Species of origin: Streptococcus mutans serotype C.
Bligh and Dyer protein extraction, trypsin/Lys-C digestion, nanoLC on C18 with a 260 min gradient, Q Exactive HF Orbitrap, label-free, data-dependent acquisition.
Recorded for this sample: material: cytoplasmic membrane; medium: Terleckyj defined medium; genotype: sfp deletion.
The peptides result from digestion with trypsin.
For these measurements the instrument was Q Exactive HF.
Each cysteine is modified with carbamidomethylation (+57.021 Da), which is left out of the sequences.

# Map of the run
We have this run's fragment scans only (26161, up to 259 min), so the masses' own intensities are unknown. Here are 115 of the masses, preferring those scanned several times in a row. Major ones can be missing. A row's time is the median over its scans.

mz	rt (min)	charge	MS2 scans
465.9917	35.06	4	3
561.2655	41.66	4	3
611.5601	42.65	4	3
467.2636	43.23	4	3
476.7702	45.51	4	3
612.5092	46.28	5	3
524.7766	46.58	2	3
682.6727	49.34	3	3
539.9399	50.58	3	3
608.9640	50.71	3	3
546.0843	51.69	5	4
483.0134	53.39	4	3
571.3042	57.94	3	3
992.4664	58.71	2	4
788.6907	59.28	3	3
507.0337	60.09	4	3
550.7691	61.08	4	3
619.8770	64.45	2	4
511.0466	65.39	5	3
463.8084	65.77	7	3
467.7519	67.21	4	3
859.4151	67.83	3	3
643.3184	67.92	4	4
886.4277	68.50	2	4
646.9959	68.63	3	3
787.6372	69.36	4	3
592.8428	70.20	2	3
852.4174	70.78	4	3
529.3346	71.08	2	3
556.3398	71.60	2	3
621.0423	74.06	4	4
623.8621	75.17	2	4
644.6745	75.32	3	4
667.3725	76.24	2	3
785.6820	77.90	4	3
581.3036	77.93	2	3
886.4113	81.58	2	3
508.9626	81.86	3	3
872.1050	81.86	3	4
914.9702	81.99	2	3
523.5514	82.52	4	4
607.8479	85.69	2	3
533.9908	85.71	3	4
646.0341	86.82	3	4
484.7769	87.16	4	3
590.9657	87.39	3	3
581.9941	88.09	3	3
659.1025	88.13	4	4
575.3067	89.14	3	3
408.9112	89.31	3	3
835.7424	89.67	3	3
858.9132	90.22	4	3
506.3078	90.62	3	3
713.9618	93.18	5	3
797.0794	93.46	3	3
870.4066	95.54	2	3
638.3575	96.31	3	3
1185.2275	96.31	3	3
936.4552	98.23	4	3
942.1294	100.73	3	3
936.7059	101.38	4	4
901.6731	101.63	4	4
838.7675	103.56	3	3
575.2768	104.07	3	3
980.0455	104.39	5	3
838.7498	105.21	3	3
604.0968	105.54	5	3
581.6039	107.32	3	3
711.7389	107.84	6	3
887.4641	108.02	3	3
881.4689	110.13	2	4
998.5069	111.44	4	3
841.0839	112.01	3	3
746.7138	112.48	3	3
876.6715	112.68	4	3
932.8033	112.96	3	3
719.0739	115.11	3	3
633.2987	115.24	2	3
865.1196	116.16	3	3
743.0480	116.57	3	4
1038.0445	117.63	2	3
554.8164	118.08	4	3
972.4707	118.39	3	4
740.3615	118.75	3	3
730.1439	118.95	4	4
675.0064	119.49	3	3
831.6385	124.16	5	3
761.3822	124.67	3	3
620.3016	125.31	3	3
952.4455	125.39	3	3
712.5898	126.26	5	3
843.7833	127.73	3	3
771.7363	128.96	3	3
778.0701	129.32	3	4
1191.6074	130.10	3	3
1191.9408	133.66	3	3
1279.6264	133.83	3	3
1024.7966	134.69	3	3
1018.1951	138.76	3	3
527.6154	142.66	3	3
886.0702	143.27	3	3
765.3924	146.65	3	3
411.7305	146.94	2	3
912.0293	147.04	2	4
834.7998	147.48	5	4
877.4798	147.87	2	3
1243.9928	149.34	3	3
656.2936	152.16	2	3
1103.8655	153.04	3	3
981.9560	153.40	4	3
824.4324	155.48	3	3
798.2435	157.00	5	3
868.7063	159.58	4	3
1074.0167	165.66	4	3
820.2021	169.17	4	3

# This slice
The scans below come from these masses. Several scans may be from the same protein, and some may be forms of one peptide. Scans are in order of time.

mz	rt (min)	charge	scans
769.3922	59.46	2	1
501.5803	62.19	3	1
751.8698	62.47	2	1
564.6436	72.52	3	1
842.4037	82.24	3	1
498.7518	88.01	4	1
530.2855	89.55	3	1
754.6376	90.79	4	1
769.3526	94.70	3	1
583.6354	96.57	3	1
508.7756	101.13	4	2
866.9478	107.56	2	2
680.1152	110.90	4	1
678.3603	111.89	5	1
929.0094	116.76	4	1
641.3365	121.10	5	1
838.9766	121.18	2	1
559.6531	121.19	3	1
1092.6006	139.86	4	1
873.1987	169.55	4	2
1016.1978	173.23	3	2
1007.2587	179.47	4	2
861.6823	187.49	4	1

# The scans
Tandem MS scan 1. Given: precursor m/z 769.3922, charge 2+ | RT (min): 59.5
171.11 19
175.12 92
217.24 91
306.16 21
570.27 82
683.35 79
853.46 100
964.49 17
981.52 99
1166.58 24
Peptide matches: {"LGSNGQQGLITYMR": "99%"}
From: DNA topoisomerase 1 (topA, Q8DUD3)
Matched peaks: 175.12 (y1+), 306.16 (y2+), 570.27 (y4+), 683.35 (y5+), 853.46 (y7+), 981.52 (y8+), 171.11 (b2+), 964.49 (y8-NH3+)

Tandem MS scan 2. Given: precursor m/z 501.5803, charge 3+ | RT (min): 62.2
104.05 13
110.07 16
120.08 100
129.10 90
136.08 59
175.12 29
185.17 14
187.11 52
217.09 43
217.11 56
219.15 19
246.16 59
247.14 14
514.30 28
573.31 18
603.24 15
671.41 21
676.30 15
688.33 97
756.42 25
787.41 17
Peptide matches: {"QIDMDLVDAQQAR": "99%"}
From: DNA topoisomerase 1 (topA, Q8DUD3)
Matched peaks: 175.12 (y1+), 246.16 (y2+), 573.31 (y5+), 688.33 (y6+), 787.41 (y7+), 603.24 (b5+), 104.05 (imm M)

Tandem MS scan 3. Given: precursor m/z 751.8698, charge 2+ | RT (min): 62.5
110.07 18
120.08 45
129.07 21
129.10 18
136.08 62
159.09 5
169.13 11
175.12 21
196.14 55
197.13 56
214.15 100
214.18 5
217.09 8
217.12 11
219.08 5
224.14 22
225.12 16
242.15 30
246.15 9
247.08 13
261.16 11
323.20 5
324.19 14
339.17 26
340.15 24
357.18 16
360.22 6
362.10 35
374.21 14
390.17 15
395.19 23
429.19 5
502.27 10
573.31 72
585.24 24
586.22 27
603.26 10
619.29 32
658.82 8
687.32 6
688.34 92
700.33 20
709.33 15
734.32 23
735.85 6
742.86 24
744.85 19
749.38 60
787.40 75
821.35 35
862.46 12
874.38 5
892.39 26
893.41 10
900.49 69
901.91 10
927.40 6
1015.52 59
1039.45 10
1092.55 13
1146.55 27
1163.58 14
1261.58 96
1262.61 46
Same neutral mass as scan 2, in a different charge state and at about the same time. Recurring here: that scan's y1+, y2+, y5+, y6+ and y7+.
Peptide matches: {"QIDMDLVDAQQAR": "99%"}
From: DNA topoisomerase 1 (topA, Q8DUD3)
Matched peaks: 175.12 (y1+), 246.15 (y2+), 374.21 (y3+), 502.27 (y4+), 573.31 (y5+), 688.34 (y6+), 787.40 (y7+), 900.49 (y8+), 1015.52 (y9+), 1146.55 (y10+), 1261.58 (y11+), 242.15 (b2+), 357.18 (b3+), 224.14 (b2-H2O+), 225.12 (b2-NH3+), 339.17 (b3-H2O+), 340.15 (b3-NH3+), 585.24 (b5-H2O+), 586.22 (b5-NH3+), 214.15 (a2+), 742.86 (precursor-H2O++), 219.08 (int DM-CO), 247.08 (int DM), 362.10 (int DMD)
Probable co-eluting peptide: QIVATEIPYEVNK [z=2] - 261.16 (y2+), 360.22 (y3+), 749.38 (y6+), 862.46 (y7+), 1092.55 (y9+)

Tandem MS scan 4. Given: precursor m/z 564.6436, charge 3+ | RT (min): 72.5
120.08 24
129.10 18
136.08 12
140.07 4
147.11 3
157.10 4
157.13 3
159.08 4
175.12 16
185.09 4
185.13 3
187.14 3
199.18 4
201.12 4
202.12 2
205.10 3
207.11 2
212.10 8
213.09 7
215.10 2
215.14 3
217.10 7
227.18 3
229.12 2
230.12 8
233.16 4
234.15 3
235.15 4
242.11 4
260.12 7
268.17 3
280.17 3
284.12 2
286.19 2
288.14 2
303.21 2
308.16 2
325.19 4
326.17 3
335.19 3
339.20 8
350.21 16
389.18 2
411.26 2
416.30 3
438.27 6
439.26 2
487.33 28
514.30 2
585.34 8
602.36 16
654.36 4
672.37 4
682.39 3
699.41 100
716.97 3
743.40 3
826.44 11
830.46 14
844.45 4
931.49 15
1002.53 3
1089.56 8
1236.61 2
Peptide matches: {"QTLLFSATMPDAIKR": "99%"}
From: DEAD-box ATP-dependent RNA helicase CshA (cshA, A0AAX1K0W5)
Matched peaks: 175.12 (y1+), 303.21 (y2+), 416.30 (y3+), 487.33 (y4+), 602.36 (y5+), 699.41 (y6+), 350.21 (y6++), 830.46 (y7+), 931.49 (y8+), 1002.53 (y9+), 1089.56 (y10+), 230.12 (b2+), 286.19 (y2-NH3+), 682.39 (y6-NH3+), 212.10 (b2-H2O+), 213.09 (b2-NH3+), 325.19 (b3-H2O+), 326.17 (b3-NH3+), 438.27 (b4-H2O+), 439.26 (b4-NH3+), 585.34 (b5-H2O+), 672.37 (b6-H2O+), 743.40 (b7-H2O+), 844.45 (b8-H2O+), 157.13 (int AI-CO), 159.08 (int SA), 185.13 (int AI), 187.14 (int TL-CO), 199.18 (int LL-CO), 215.14 (int TL), 227.18 (int LL), 242.11 (int SAT-H2O), 260.12 (int SAT), 284.12 (int PDA), 120.08 (imm F)

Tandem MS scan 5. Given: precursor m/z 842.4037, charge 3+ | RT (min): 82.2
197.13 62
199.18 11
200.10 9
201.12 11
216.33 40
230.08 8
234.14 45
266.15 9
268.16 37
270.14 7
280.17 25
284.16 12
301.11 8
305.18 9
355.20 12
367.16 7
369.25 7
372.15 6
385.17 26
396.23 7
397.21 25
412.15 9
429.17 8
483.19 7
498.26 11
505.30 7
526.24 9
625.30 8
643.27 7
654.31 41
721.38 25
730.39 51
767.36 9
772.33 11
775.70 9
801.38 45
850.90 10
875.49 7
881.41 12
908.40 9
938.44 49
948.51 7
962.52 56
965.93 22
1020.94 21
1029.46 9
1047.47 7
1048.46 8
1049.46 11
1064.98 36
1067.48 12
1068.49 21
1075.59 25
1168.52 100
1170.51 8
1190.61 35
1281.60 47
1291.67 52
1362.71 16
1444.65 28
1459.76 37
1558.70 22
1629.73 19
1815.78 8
Peptide matches: {"ISPVAQNDAANYITEHFGAEYSK": "99%"}
From: DNA topoisomerase 1 (topA, Q8DUD3)
Matched peaks: 234.14 (y2+), 397.21 (y3+), 526.24 (y4+), 654.31 (y6+), 801.38 (y7+), 938.44 (y8+), 1067.48 (y9+), 1168.52 (y10+), 1281.60 (y11+), 1558.70 (y13+), 1629.73 (y14+), 850.90 (y15++), 908.40 (y16++), 1029.46 (y18++), 1064.98 (y19++), 775.70 (y21+++), 201.12 (b2+), 1049.46 (y9-H2O+), 1020.94 (y18-NH3++), 280.17 (b3-H2O+), 197.13 (int PV), 200.10 (int AQ), 230.08 (int ND), 266.15 (int SPV-H2O), 268.16 (int PVA), 284.16 (int SPV), 301.11 (int NDA), 355.20 (int SPVA), 372.15 (int NDAA), 396.23 (int PVAQ), 429.17 (int AQND), 625.30 (int PVAQND)

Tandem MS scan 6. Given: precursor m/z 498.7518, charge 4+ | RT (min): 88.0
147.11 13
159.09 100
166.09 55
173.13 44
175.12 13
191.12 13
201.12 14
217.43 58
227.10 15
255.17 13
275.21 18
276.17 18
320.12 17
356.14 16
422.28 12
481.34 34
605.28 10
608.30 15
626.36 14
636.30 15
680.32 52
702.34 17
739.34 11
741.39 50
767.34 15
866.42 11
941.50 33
Peptide matches: {"AFKPEEYWSIDGFFKK": "90%"}
From: DNA topoisomerase 1 (topA, Q8DUD3)
Matched peaks: 147.11 (y1+), 275.21 (y2+), 422.28 (y3+), 626.36 (y5+), 741.39 (y6+), 941.50 (y8+), 702.34 (b6+), 191.12 (a2+), 320.12 (int DGF), 356.14 (int PEE), 159.09 (imm W)

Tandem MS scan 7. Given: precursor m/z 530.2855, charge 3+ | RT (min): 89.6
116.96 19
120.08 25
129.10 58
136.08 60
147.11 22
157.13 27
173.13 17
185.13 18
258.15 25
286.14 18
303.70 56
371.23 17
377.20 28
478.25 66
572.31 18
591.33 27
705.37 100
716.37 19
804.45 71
Peptide matches: {"LDGIESAVVNLTTEK": "99%"}
From: Copper-exporting P-type ATPase (IGS65_005740, A0AAX1K0A7)
Matched peaks: 147.11 (y1+), 377.20 (y3+), 478.25 (y4+), 591.33 (y5+), 705.37 (y6+), 804.45 (y7+), 286.14 (b3+), 129.10 (y1-H2O+), 258.15 (a3+)

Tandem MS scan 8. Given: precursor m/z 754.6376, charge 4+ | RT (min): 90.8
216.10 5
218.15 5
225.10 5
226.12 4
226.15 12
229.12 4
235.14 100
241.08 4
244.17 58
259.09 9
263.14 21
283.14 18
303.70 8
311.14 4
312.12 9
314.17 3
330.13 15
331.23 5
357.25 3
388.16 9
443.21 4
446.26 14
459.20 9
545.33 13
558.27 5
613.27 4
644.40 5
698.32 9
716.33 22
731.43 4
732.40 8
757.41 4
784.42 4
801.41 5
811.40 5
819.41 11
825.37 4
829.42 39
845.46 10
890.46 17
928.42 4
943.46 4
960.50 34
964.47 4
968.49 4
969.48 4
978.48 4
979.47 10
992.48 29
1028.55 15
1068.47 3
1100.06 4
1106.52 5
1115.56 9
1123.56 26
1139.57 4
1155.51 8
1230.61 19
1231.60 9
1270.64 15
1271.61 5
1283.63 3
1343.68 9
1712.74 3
Peptide matches: {"YVEEALLNKPEEEKIDSPFYTYLPK": "90%"}
From: DUF4071 domain-containing protein (SMU_606, Q8DV93)
Matched peaks: 244.17 (y2+), 357.25 (y3+), 784.42 (y6+), 1028.55 (y8+), 1115.56 (y9+), 1230.61 (y10+), 1343.68 (y11+), 978.48 (y16++), 263.14 (b2+), 226.15 (y2-H2O+), 969.48 (y16-H2O++), 235.14 (a2+), 312.12 (int EEA-H2O), 314.17 (int EAL), 330.13 (int EEA), 443.21 (int EEAL)

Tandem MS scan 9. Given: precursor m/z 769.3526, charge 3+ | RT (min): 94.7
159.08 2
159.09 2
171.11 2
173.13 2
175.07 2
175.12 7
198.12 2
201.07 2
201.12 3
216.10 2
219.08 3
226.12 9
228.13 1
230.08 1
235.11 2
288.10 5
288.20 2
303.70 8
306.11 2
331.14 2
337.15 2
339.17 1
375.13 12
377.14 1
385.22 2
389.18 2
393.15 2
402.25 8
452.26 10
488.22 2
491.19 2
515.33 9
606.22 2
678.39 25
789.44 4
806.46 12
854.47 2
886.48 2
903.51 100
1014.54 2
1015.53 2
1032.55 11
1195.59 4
Peptide matches: {"SSMSIDFDNNYEPQYINIR": "99%"}
From: DNA topoisomerase 1 (topA, Q8DUD3)
Matched peaks: 175.12 (y1+), 288.20 (y2+), 402.25 (y3+), 515.33 (y4+), 678.39 (y5+), 806.46 (y6+), 903.51 (y7+), 452.26 (y7++), 1032.55 (y8+), 175.07 (b2+), 306.11 (b3+), 393.15 (b4+), 385.22 (y3-NH3+), 789.44 (y6-NH3+), 886.48 (y7-NH3+), 1014.54 (y8-H2O+), 1015.53 (y8-NH3+), 288.10 (b3-H2O+), 375.13 (b4-H2O+), 488.22 (b5-H2O+), 173.13 (int SI-CO), 198.12 (int PQ-CO), 201.07 (int SM-H2O), 201.12 (int SI), 219.08 (int SM), 226.12 (int PQ), 228.13 (int IN), 230.08 (int DN), 389.18 (int PQY), 491.19 (int FDNN)

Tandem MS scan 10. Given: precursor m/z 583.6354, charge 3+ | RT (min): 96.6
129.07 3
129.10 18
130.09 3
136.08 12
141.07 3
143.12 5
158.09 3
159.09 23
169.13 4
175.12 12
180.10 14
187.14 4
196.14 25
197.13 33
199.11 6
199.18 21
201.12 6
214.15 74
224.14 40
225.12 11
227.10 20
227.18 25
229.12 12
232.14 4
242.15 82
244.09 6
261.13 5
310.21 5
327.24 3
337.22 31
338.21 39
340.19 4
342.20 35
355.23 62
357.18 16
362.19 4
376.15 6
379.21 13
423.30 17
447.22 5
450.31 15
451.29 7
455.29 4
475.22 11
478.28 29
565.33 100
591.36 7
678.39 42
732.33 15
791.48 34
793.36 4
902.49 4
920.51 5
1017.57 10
Peptide matches: {"LM[+15.9949]DVEQPELSIVFGR": "99%"}
From: DEAD-box ATP-dependent RNA helicase CshA (cshA, A0AAX1K0W5)
Matched peaks: 175.12 (y1+), 232.14 (y2+), 379.21 (y3+), 478.28 (y4+), 591.36 (y5+), 678.39 (y6+), 791.48 (y7+), 1017.57 (y9+), 261.13 (b2+), 376.15 (b3+), 475.22 (b4+), 732.33 (b6+), 158.09 (y1-NH3+), 362.19 (y3-NH3+), 197.13 (b2-CH4SO+)

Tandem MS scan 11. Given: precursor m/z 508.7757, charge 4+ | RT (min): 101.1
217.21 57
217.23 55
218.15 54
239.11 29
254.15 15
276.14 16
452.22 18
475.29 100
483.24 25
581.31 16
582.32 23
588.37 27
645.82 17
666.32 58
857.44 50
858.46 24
Peptide matches: {"M[+15.9949]KFTELHLAEDILSAVAK": "90%"}
From: DEAD-box ATP-dependent RNA helicase CshA (cshA, A0AAX1K0W5)
Matched peaks: 218.15 (y2+), 475.29 (y5+), 588.37 (y6+), 276.14 (b2+), 452.22 (b7++), 666.32 (b11++)

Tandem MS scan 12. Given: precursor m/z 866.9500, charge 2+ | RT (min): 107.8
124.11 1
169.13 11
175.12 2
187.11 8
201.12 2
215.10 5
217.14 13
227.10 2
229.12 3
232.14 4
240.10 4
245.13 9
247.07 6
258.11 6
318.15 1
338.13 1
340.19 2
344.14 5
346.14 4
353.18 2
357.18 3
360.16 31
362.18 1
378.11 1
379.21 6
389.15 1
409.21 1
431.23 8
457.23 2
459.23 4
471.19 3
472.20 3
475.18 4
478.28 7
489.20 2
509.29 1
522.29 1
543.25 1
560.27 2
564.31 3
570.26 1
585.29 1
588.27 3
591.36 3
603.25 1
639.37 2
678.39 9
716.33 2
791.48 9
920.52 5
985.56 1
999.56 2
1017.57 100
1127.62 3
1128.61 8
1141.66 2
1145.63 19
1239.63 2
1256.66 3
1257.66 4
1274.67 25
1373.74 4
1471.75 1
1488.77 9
Against scan 10, this peptide measures about 16.00 Da lighter. Shared peaks include scan 10's y1+, y2+, y3+, y4+, y5+, y6+, y7+ and y9+. Moved by the same mass: scan 10's b2+ to 245.13, b3+ to 360.16, b4+ to 459.23, b6+ to 716.33.
Peptide matches: {"LMDVEQPELSIVFGR": "99%"}
From: DEAD-box ATP-dependent RNA helicase CshA (cshA, A0AAX1K0W5)
Matched peaks: 175.12 (y1+), 232.14 (y2+), 379.21 (y3+), 478.28 (y4+), 591.36 (y5+), 678.39 (y6+), 791.48 (y7+), 920.52 (y8+), 1017.57 (y9+), 509.29 (y9++), 1145.63 (y10+), 1274.67 (y11+), 1373.74 (y12+), 1488.77 (y13+), 245.13 (b2+), 360.16 (b3+), 459.23 (b4+), 588.27 (b5+), 716.33 (b6+), 362.18 (y3-NH3+), 999.56 (y9-H2O+), 1127.62 (y10-H2O+), 1128.61 (y10-NH3+), 564.31 (y10-H2O++), 1256.66 (y11-H2O+), 1257.66 (y11-NH3+), 1471.75 (y13-NH3+), 570.26 (b5-H2O+), 217.14 (a2+), 431.23 (a4+), 560.27 (a5+), 187.11 (int DV-CO), 201.12 (int LS), 215.10 (int DV), 227.10 (int PE), 229.12 (int VE), 240.10 (int EQ-H2O), 247.07 (int MD), 258.11 (int EQ), 340.19 (int PEL), 344.14 (int DVE), 346.14 (int MDV), 357.18 (int VEQ), 472.20 (int DVEQ), 475.18 (int MDVE), 639.37 (int PELSIV)

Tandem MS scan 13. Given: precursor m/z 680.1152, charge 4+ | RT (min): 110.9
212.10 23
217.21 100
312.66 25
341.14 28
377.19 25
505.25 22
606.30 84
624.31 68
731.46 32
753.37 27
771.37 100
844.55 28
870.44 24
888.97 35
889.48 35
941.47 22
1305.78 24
Peptide matches: {"HGQSITFVAPNEMGYLQIIEKLTK": "90%"}
From: DEAD-box ATP-dependent RNA helicase CshA (cshA, A0AAX1K0W5)
Matched peaks: 731.46 (y6+), 844.55 (y7+), 1305.78 (y11+), 888.97 (y15++), 624.31 (b6+), 312.66 (b6++), 771.37 (b7+), 870.44 (b8+), 941.47 (b9+), 505.25 (b5-H2O+), 606.30 (b6-H2O+), 753.37 (b7-H2O+), 377.19 (b7-H2O++), 212.10 (int PN), 341.14 (int PNE)

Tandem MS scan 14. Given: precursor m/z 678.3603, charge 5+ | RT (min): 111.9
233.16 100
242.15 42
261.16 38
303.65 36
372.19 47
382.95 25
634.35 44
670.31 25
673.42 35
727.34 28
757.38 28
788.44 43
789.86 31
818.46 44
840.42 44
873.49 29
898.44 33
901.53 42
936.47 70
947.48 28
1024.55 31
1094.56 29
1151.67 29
Peptide matches: {"QIFLASDPDREGEAISWHLAHILDLDLKGK": "60%"}
From: DNA topoisomerase 1 (topA, Q8DUD3), if the peptide is right
Matched peaks: 673.42 (y6+), 788.44 (y7+), 901.53 (y8+), 1151.67 (y10+), 873.49 (y15++), 242.15 (b2+), 372.19 (b3-NH3+), 757.38 (b7-H2O+)

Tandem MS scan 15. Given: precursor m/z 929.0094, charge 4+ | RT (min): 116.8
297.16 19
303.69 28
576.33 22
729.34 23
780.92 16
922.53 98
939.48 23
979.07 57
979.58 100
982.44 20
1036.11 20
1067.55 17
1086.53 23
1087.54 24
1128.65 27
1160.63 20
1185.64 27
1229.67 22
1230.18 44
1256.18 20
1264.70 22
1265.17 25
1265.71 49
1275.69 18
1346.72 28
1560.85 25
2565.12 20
Peptide matches: {"AATAQGQTPIFVASDGQLLGLITIADKVKNDSAATVK": "60%"}
From: Copper-exporting P-type ATPase (IGS65_005740, A0AAX1K0A7), if the peptide is right
Matched peaks: 576.33 (y6+), 1275.69 (y12+), 1346.72 (y13+), 1560.85 (y15+), 922.53 (y18++), 979.07 (y19++), 1264.70 (y25++), 939.48 (b10+), 1185.64 (b12+), 1256.18 (y25-NH3++), 297.16 (b4-H2O+), 979.58 (y19++ iso1)

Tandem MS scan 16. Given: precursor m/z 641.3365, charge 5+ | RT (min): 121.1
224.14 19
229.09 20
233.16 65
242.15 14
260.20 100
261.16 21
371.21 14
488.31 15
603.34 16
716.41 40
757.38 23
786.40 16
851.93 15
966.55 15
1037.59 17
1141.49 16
Peptide matches: {"QIFLASDPDREGEAISWHLAHILDLDLK": "90%"}
From: DNA topoisomerase 1 (topA, Q8DUD3)
Matched peaks: 260.20 (y2+), 488.31 (y4+), 603.34 (y5+), 716.41 (y6+), 966.55 (y8+), 1037.59 (y9+), 242.15 (b2+), 224.14 (b2-H2O+), 371.21 (b3-H2O+), 757.38 (b7-H2O+), 233.16 (int IF-CO), 261.16 (int IF)

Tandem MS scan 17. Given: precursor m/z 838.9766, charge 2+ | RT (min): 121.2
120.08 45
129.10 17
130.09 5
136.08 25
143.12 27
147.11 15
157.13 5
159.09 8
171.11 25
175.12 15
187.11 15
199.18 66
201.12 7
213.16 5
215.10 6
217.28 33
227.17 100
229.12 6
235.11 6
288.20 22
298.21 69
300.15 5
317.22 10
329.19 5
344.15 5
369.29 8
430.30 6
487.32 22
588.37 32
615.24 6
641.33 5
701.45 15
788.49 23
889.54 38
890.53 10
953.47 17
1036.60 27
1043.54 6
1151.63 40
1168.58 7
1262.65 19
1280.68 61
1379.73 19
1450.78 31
Peptide matches: {"LLAVEDFTSLTGLGLK": "99%"}
From: Copper-exporting P-type ATPase (IGS65_005740, A0AAX1K0A7)
Matched peaks: 147.11 (y1+), 317.22 (y3+), 430.30 (y4+), 487.32 (y5+), 588.37 (y6+), 701.45 (y7+), 788.49 (y8+), 889.54 (y9+), 1036.60 (y10+), 1151.63 (y11+), 1280.68 (y12+), 1379.73 (y13+), 1450.78 (y14+), 227.17 (b2+), 298.21 (b3+), 129.10 (y1-H2O+), 130.09 (y1-NH3+), 1262.65 (y12-H2O+), 199.18 (a2+), 143.12 (int AV-CO), 171.11 (int AV), 201.12 (int SL), 229.12 (int VE), 300.15 (int AVE), 344.15 (int VED), 120.08 (imm F)

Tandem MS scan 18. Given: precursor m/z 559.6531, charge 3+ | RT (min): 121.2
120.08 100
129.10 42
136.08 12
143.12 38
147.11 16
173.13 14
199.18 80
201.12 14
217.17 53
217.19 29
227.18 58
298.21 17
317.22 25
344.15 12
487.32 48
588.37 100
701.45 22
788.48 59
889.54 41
Same neutral mass as scan 17, at another charge and at about the same time. The peaks in common include scan 17's b3+, y1+, y3+, y5+, y6+, y7+, y8+ and y9+.
Peptide matches: {"LLAVEDFTSLTGLGLK": "99%"}
From: Copper-exporting P-type ATPase (IGS65_005740, A0AAX1K0A7)
Matched peaks: 147.11 (y1+), 317.22 (y3+), 487.32 (y5+), 588.37 (y6+), 701.45 (y7+), 788.48 (y8+), 889.54 (y9+), 227.18 (b2+), 298.21 (b3+), 129.10 (y1-H2O+), 199.18 (a2+), 173.13 (int SL-CO), 201.12 (int SL), 120.08 (imm F)

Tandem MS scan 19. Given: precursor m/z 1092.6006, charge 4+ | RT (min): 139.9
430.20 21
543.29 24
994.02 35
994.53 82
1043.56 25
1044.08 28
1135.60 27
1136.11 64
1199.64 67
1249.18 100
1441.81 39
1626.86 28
Peptide matches: {"TAAFGLPTLNKIDVTNNVVQALVIAPTRELAVQSQEELFR isolated at M+1": "55%"}
From: DEAD-box ATP-dependent RNA helicase CshA (cshA, A0AAX1K0W5), if the peptide is right
Matched peaks: 994.02 (y17++), 1043.56 (y18++), 1135.60 (y20++), 1199.64 (y21++), 1249.18 (y22++), 1626.86 (y29++), 1441.81 (b14+), 430.20 (b5-H2O+), 543.29 (b6-H2O+)

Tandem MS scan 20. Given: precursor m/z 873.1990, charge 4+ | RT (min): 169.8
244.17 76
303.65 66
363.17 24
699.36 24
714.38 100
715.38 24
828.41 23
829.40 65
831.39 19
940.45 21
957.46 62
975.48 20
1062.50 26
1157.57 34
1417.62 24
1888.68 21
Peptide matches: {"DAEKLAAEFSPEELAQYILTLTVQDPEMLPK": "90%"}
From: DEAD-box ATP-dependent RNA helicase CshA (cshA, A0AAX1K0W5)
Matched peaks: 244.17 (y2+), 714.38 (y6+), 829.40 (y7+), 957.46 (y8+), 1157.57 (y10+), 699.36 (b7+), 828.41 (b8+), 975.48 (b9+), 1062.50 (b10+), 1417.62 (b13+), 940.45 (y8-NH3+)

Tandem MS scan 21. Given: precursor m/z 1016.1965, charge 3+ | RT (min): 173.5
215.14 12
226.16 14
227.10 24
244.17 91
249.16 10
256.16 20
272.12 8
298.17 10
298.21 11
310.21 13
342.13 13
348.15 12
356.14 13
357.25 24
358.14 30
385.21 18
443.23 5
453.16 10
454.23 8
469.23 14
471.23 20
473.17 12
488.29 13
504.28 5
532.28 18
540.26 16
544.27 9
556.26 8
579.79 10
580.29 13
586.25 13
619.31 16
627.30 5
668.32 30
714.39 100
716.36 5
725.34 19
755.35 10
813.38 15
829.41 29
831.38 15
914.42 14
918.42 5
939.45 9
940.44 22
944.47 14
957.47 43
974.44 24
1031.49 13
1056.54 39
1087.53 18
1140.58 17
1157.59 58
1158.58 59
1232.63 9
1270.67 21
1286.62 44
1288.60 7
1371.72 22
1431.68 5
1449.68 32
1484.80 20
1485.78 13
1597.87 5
Relative to scan 20, the neutral mass is about 443.20 Da lighter. The peaks in common include that scan's y2+, y6+, y7+, y8+ and y10+. Shifted by that mass: that scan's b7+ to 256.16 (b3+ here), b8+ to 385.21 (b4+ here), b9+ to 532.28 (b5+ here), b10+ to 619.31 (b6+ here).
Peptide matches: {"LAAEFSPEELAQYILTLTVQDPEMLPK": "99%"}
From: DEAD-box ATP-dependent RNA helicase CshA (cshA, A0AAX1K0W5)
Matched peaks: 244.17 (y2+), 357.25 (y3+), 488.29 (y4+), 714.39 (y6+), 829.41 (y7+), 957.47 (y8+), 1056.54 (y9+), 1157.59 (y10+), 1270.67 (y11+), 1371.72 (y12+), 1484.80 (y13+), 1597.87 (y14+), 256.16 (b3+), 385.21 (b4+), 532.28 (b5+), 619.31 (b6+), 716.36 (b7+), 974.44 (b9+), 1087.53 (b10+), 1158.58 (b11+), 1286.62 (b12+), 1449.68 (b13+), 226.16 (y2-H2O+), 939.45 (y8-H2O+), 940.44 (y8-NH3+), 1431.68 (b13-H2O+), 504.28 (a5+), 215.14 (int LT), 227.10 (int PE), 272.12 (int AAE), 342.13 (int DPE), 348.15 (int AEF), 356.14 (int PEE), 358.14 (int PEM), 469.23 (int PEEL), 471.23 (int PEML), 473.17 (int DPEM), 540.26 (int PEELA), 668.32 (int PEELAQ)

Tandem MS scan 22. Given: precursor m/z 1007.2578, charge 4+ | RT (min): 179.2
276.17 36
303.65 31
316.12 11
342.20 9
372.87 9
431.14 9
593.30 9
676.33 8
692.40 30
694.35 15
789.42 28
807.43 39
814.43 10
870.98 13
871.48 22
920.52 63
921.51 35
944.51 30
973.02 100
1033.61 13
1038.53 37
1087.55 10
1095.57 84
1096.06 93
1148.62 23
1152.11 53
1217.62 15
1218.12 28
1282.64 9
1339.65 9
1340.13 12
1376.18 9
Peptide matches: {"LNHVETLILDEADEMLNMGFLEDIEAIISRVPETR": "99%"}
From: DEAD-box ATP-dependent RNA helicase CshA (cshA, A0AAX1K0W5)
Matched peaks: 276.17 (y2+), 692.40 (y12++), 814.43 (y14++), 870.98 (y15++), 944.51 (y16++), 973.02 (y17++), 1038.53 (y18++), 1095.57 (y19++), 1152.11 (y20++), 1217.62 (y21++), 1339.65 (y23++), 593.30 (b5+), 694.35 (b6+), 807.43 (b7+), 920.52 (b8+), 1033.61 (b9+), 1148.62 (b10+), 676.33 (b6-H2O+), 789.42 (b7-H2O+), 316.12 (int DEA), 342.20 (int ILD), 431.14 (int DEAD), 871.48 (y15++ iso1), 1218.12 (y21++ iso1)

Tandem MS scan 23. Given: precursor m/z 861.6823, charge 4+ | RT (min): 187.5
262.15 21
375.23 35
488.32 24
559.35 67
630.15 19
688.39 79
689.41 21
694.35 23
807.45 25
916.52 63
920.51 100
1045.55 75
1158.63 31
Peptide matches: {"LNHVETLILDEADEMLNMGFLEDIEAIISR": "90%"}
From: DEAD-box ATP-dependent RNA helicase CshA (cshA, A0AAX1K0W5)
Matched peaks: 262.15 (y2+), 375.23 (y3+), 488.32 (y4+), 559.35 (y5+), 688.39 (y6+), 916.52 (y8+), 1045.55 (y9+), 1158.63 (y10+), 694.35 (b6+), 920.51 (b8+)

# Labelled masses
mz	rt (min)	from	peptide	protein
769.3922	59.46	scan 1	LGSNGQQGLITYMR	topA
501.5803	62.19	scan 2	QIDMDLVDAQQAR	topA
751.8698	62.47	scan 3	QIDMDLVDAQQAR	topA
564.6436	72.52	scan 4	QTLLFSATMPDAIKR	cshA
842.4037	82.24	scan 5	ISPVAQNDAANYITEHFGAEYSK	topA
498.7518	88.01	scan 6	AFKPEEYWSIDGFFKK	topA
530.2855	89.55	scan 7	LDGIESAVVNLTTEK	Copper-exporting P-type ATPase (A0AAX1K0A7)
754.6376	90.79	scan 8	YVEEALLNKPEEEKIDSPFYTYLPK	DUF4071 domain-containing protein (Q8DV93)
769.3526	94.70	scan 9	SSMSIDFDNNYEPQYINIR	topA
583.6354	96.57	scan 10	LM[+15.9949]DVEQPELSIVFGR	cshA
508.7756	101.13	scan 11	M[+15.9949]KFTELHLAEDILSAVAK	cshA
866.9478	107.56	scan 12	LMDVEQPELSIVFGR	cshA
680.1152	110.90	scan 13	HGQSITFVAPNEMGYLQIIEKLTK	cshA
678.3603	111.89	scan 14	QIFLASDPDREGEAISWHLAHILDLDLKGK (uncertain)	topA, if the peptide is right
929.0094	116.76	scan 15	AATAQGQTPIFVASDGQLLGLITIADKVKNDSAATVK (uncertain)	Copper-exporting P-type ATPase (A0AAX1K0A7), if the peptide is right
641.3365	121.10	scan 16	QIFLASDPDREGEAISWHLAHILDLDLK	topA
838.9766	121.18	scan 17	LLAVEDFTSLTGLGLK	Copper-exporting P-type ATPase (A0AAX1K0A7)
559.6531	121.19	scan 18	LLAVEDFTSLTGLGLK	Copper-exporting P-type ATPase (A0AAX1K0A7)
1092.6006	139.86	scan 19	TAAFGLPTLNKIDVTNNVVQALVIAPTRELAVQSQEELFR isolated at M+1 (uncertain)	cshA, if the peptide is right
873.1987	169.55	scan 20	DAEKLAAEFSPEELAQYILTLTVQDPEMLPK	cshA
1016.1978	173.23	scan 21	LAAEFSPEELAQYILTLTVQDPEMLPK	cshA
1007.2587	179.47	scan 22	LNHVETLILDEADEMLNMGFLEDIEAIISRVPETR	cshA
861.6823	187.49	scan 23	LNHVETLILDEADEMLNMGFLEDIEAIISR	cshA

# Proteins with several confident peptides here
- Scans 1, 2, 3, 5, 6, 9 and 16: 6 peptides of DNA topoisomerase 1 (topA, Q8DUD3). These scans cover residues 58-76, 94-121, 145-157, 202-217, 305-318 and 324-346 of its 705 residues. Scan 14 may belong here too.
- Scans 4, 10, 11, 12, 13, 20, 21, 22 and 23: 8 peptides of DEAD-box ATP-dependent RNA helicase CshA (cshA, A0AAX1K0W5). These scans cover residues 1-18, 141-190, 233-247, 336-359 and 404-434 of its 517 residues. Scan 19 may belong here too.
- Scans 7, 17 and 18: 2 peptides of Copper-exporting P-type ATPase (IGS65_005740, A0AAX1K0A7). These scans cover residues 27-41 and 487-502 of its 742 residues. Scan 15 may belong here too.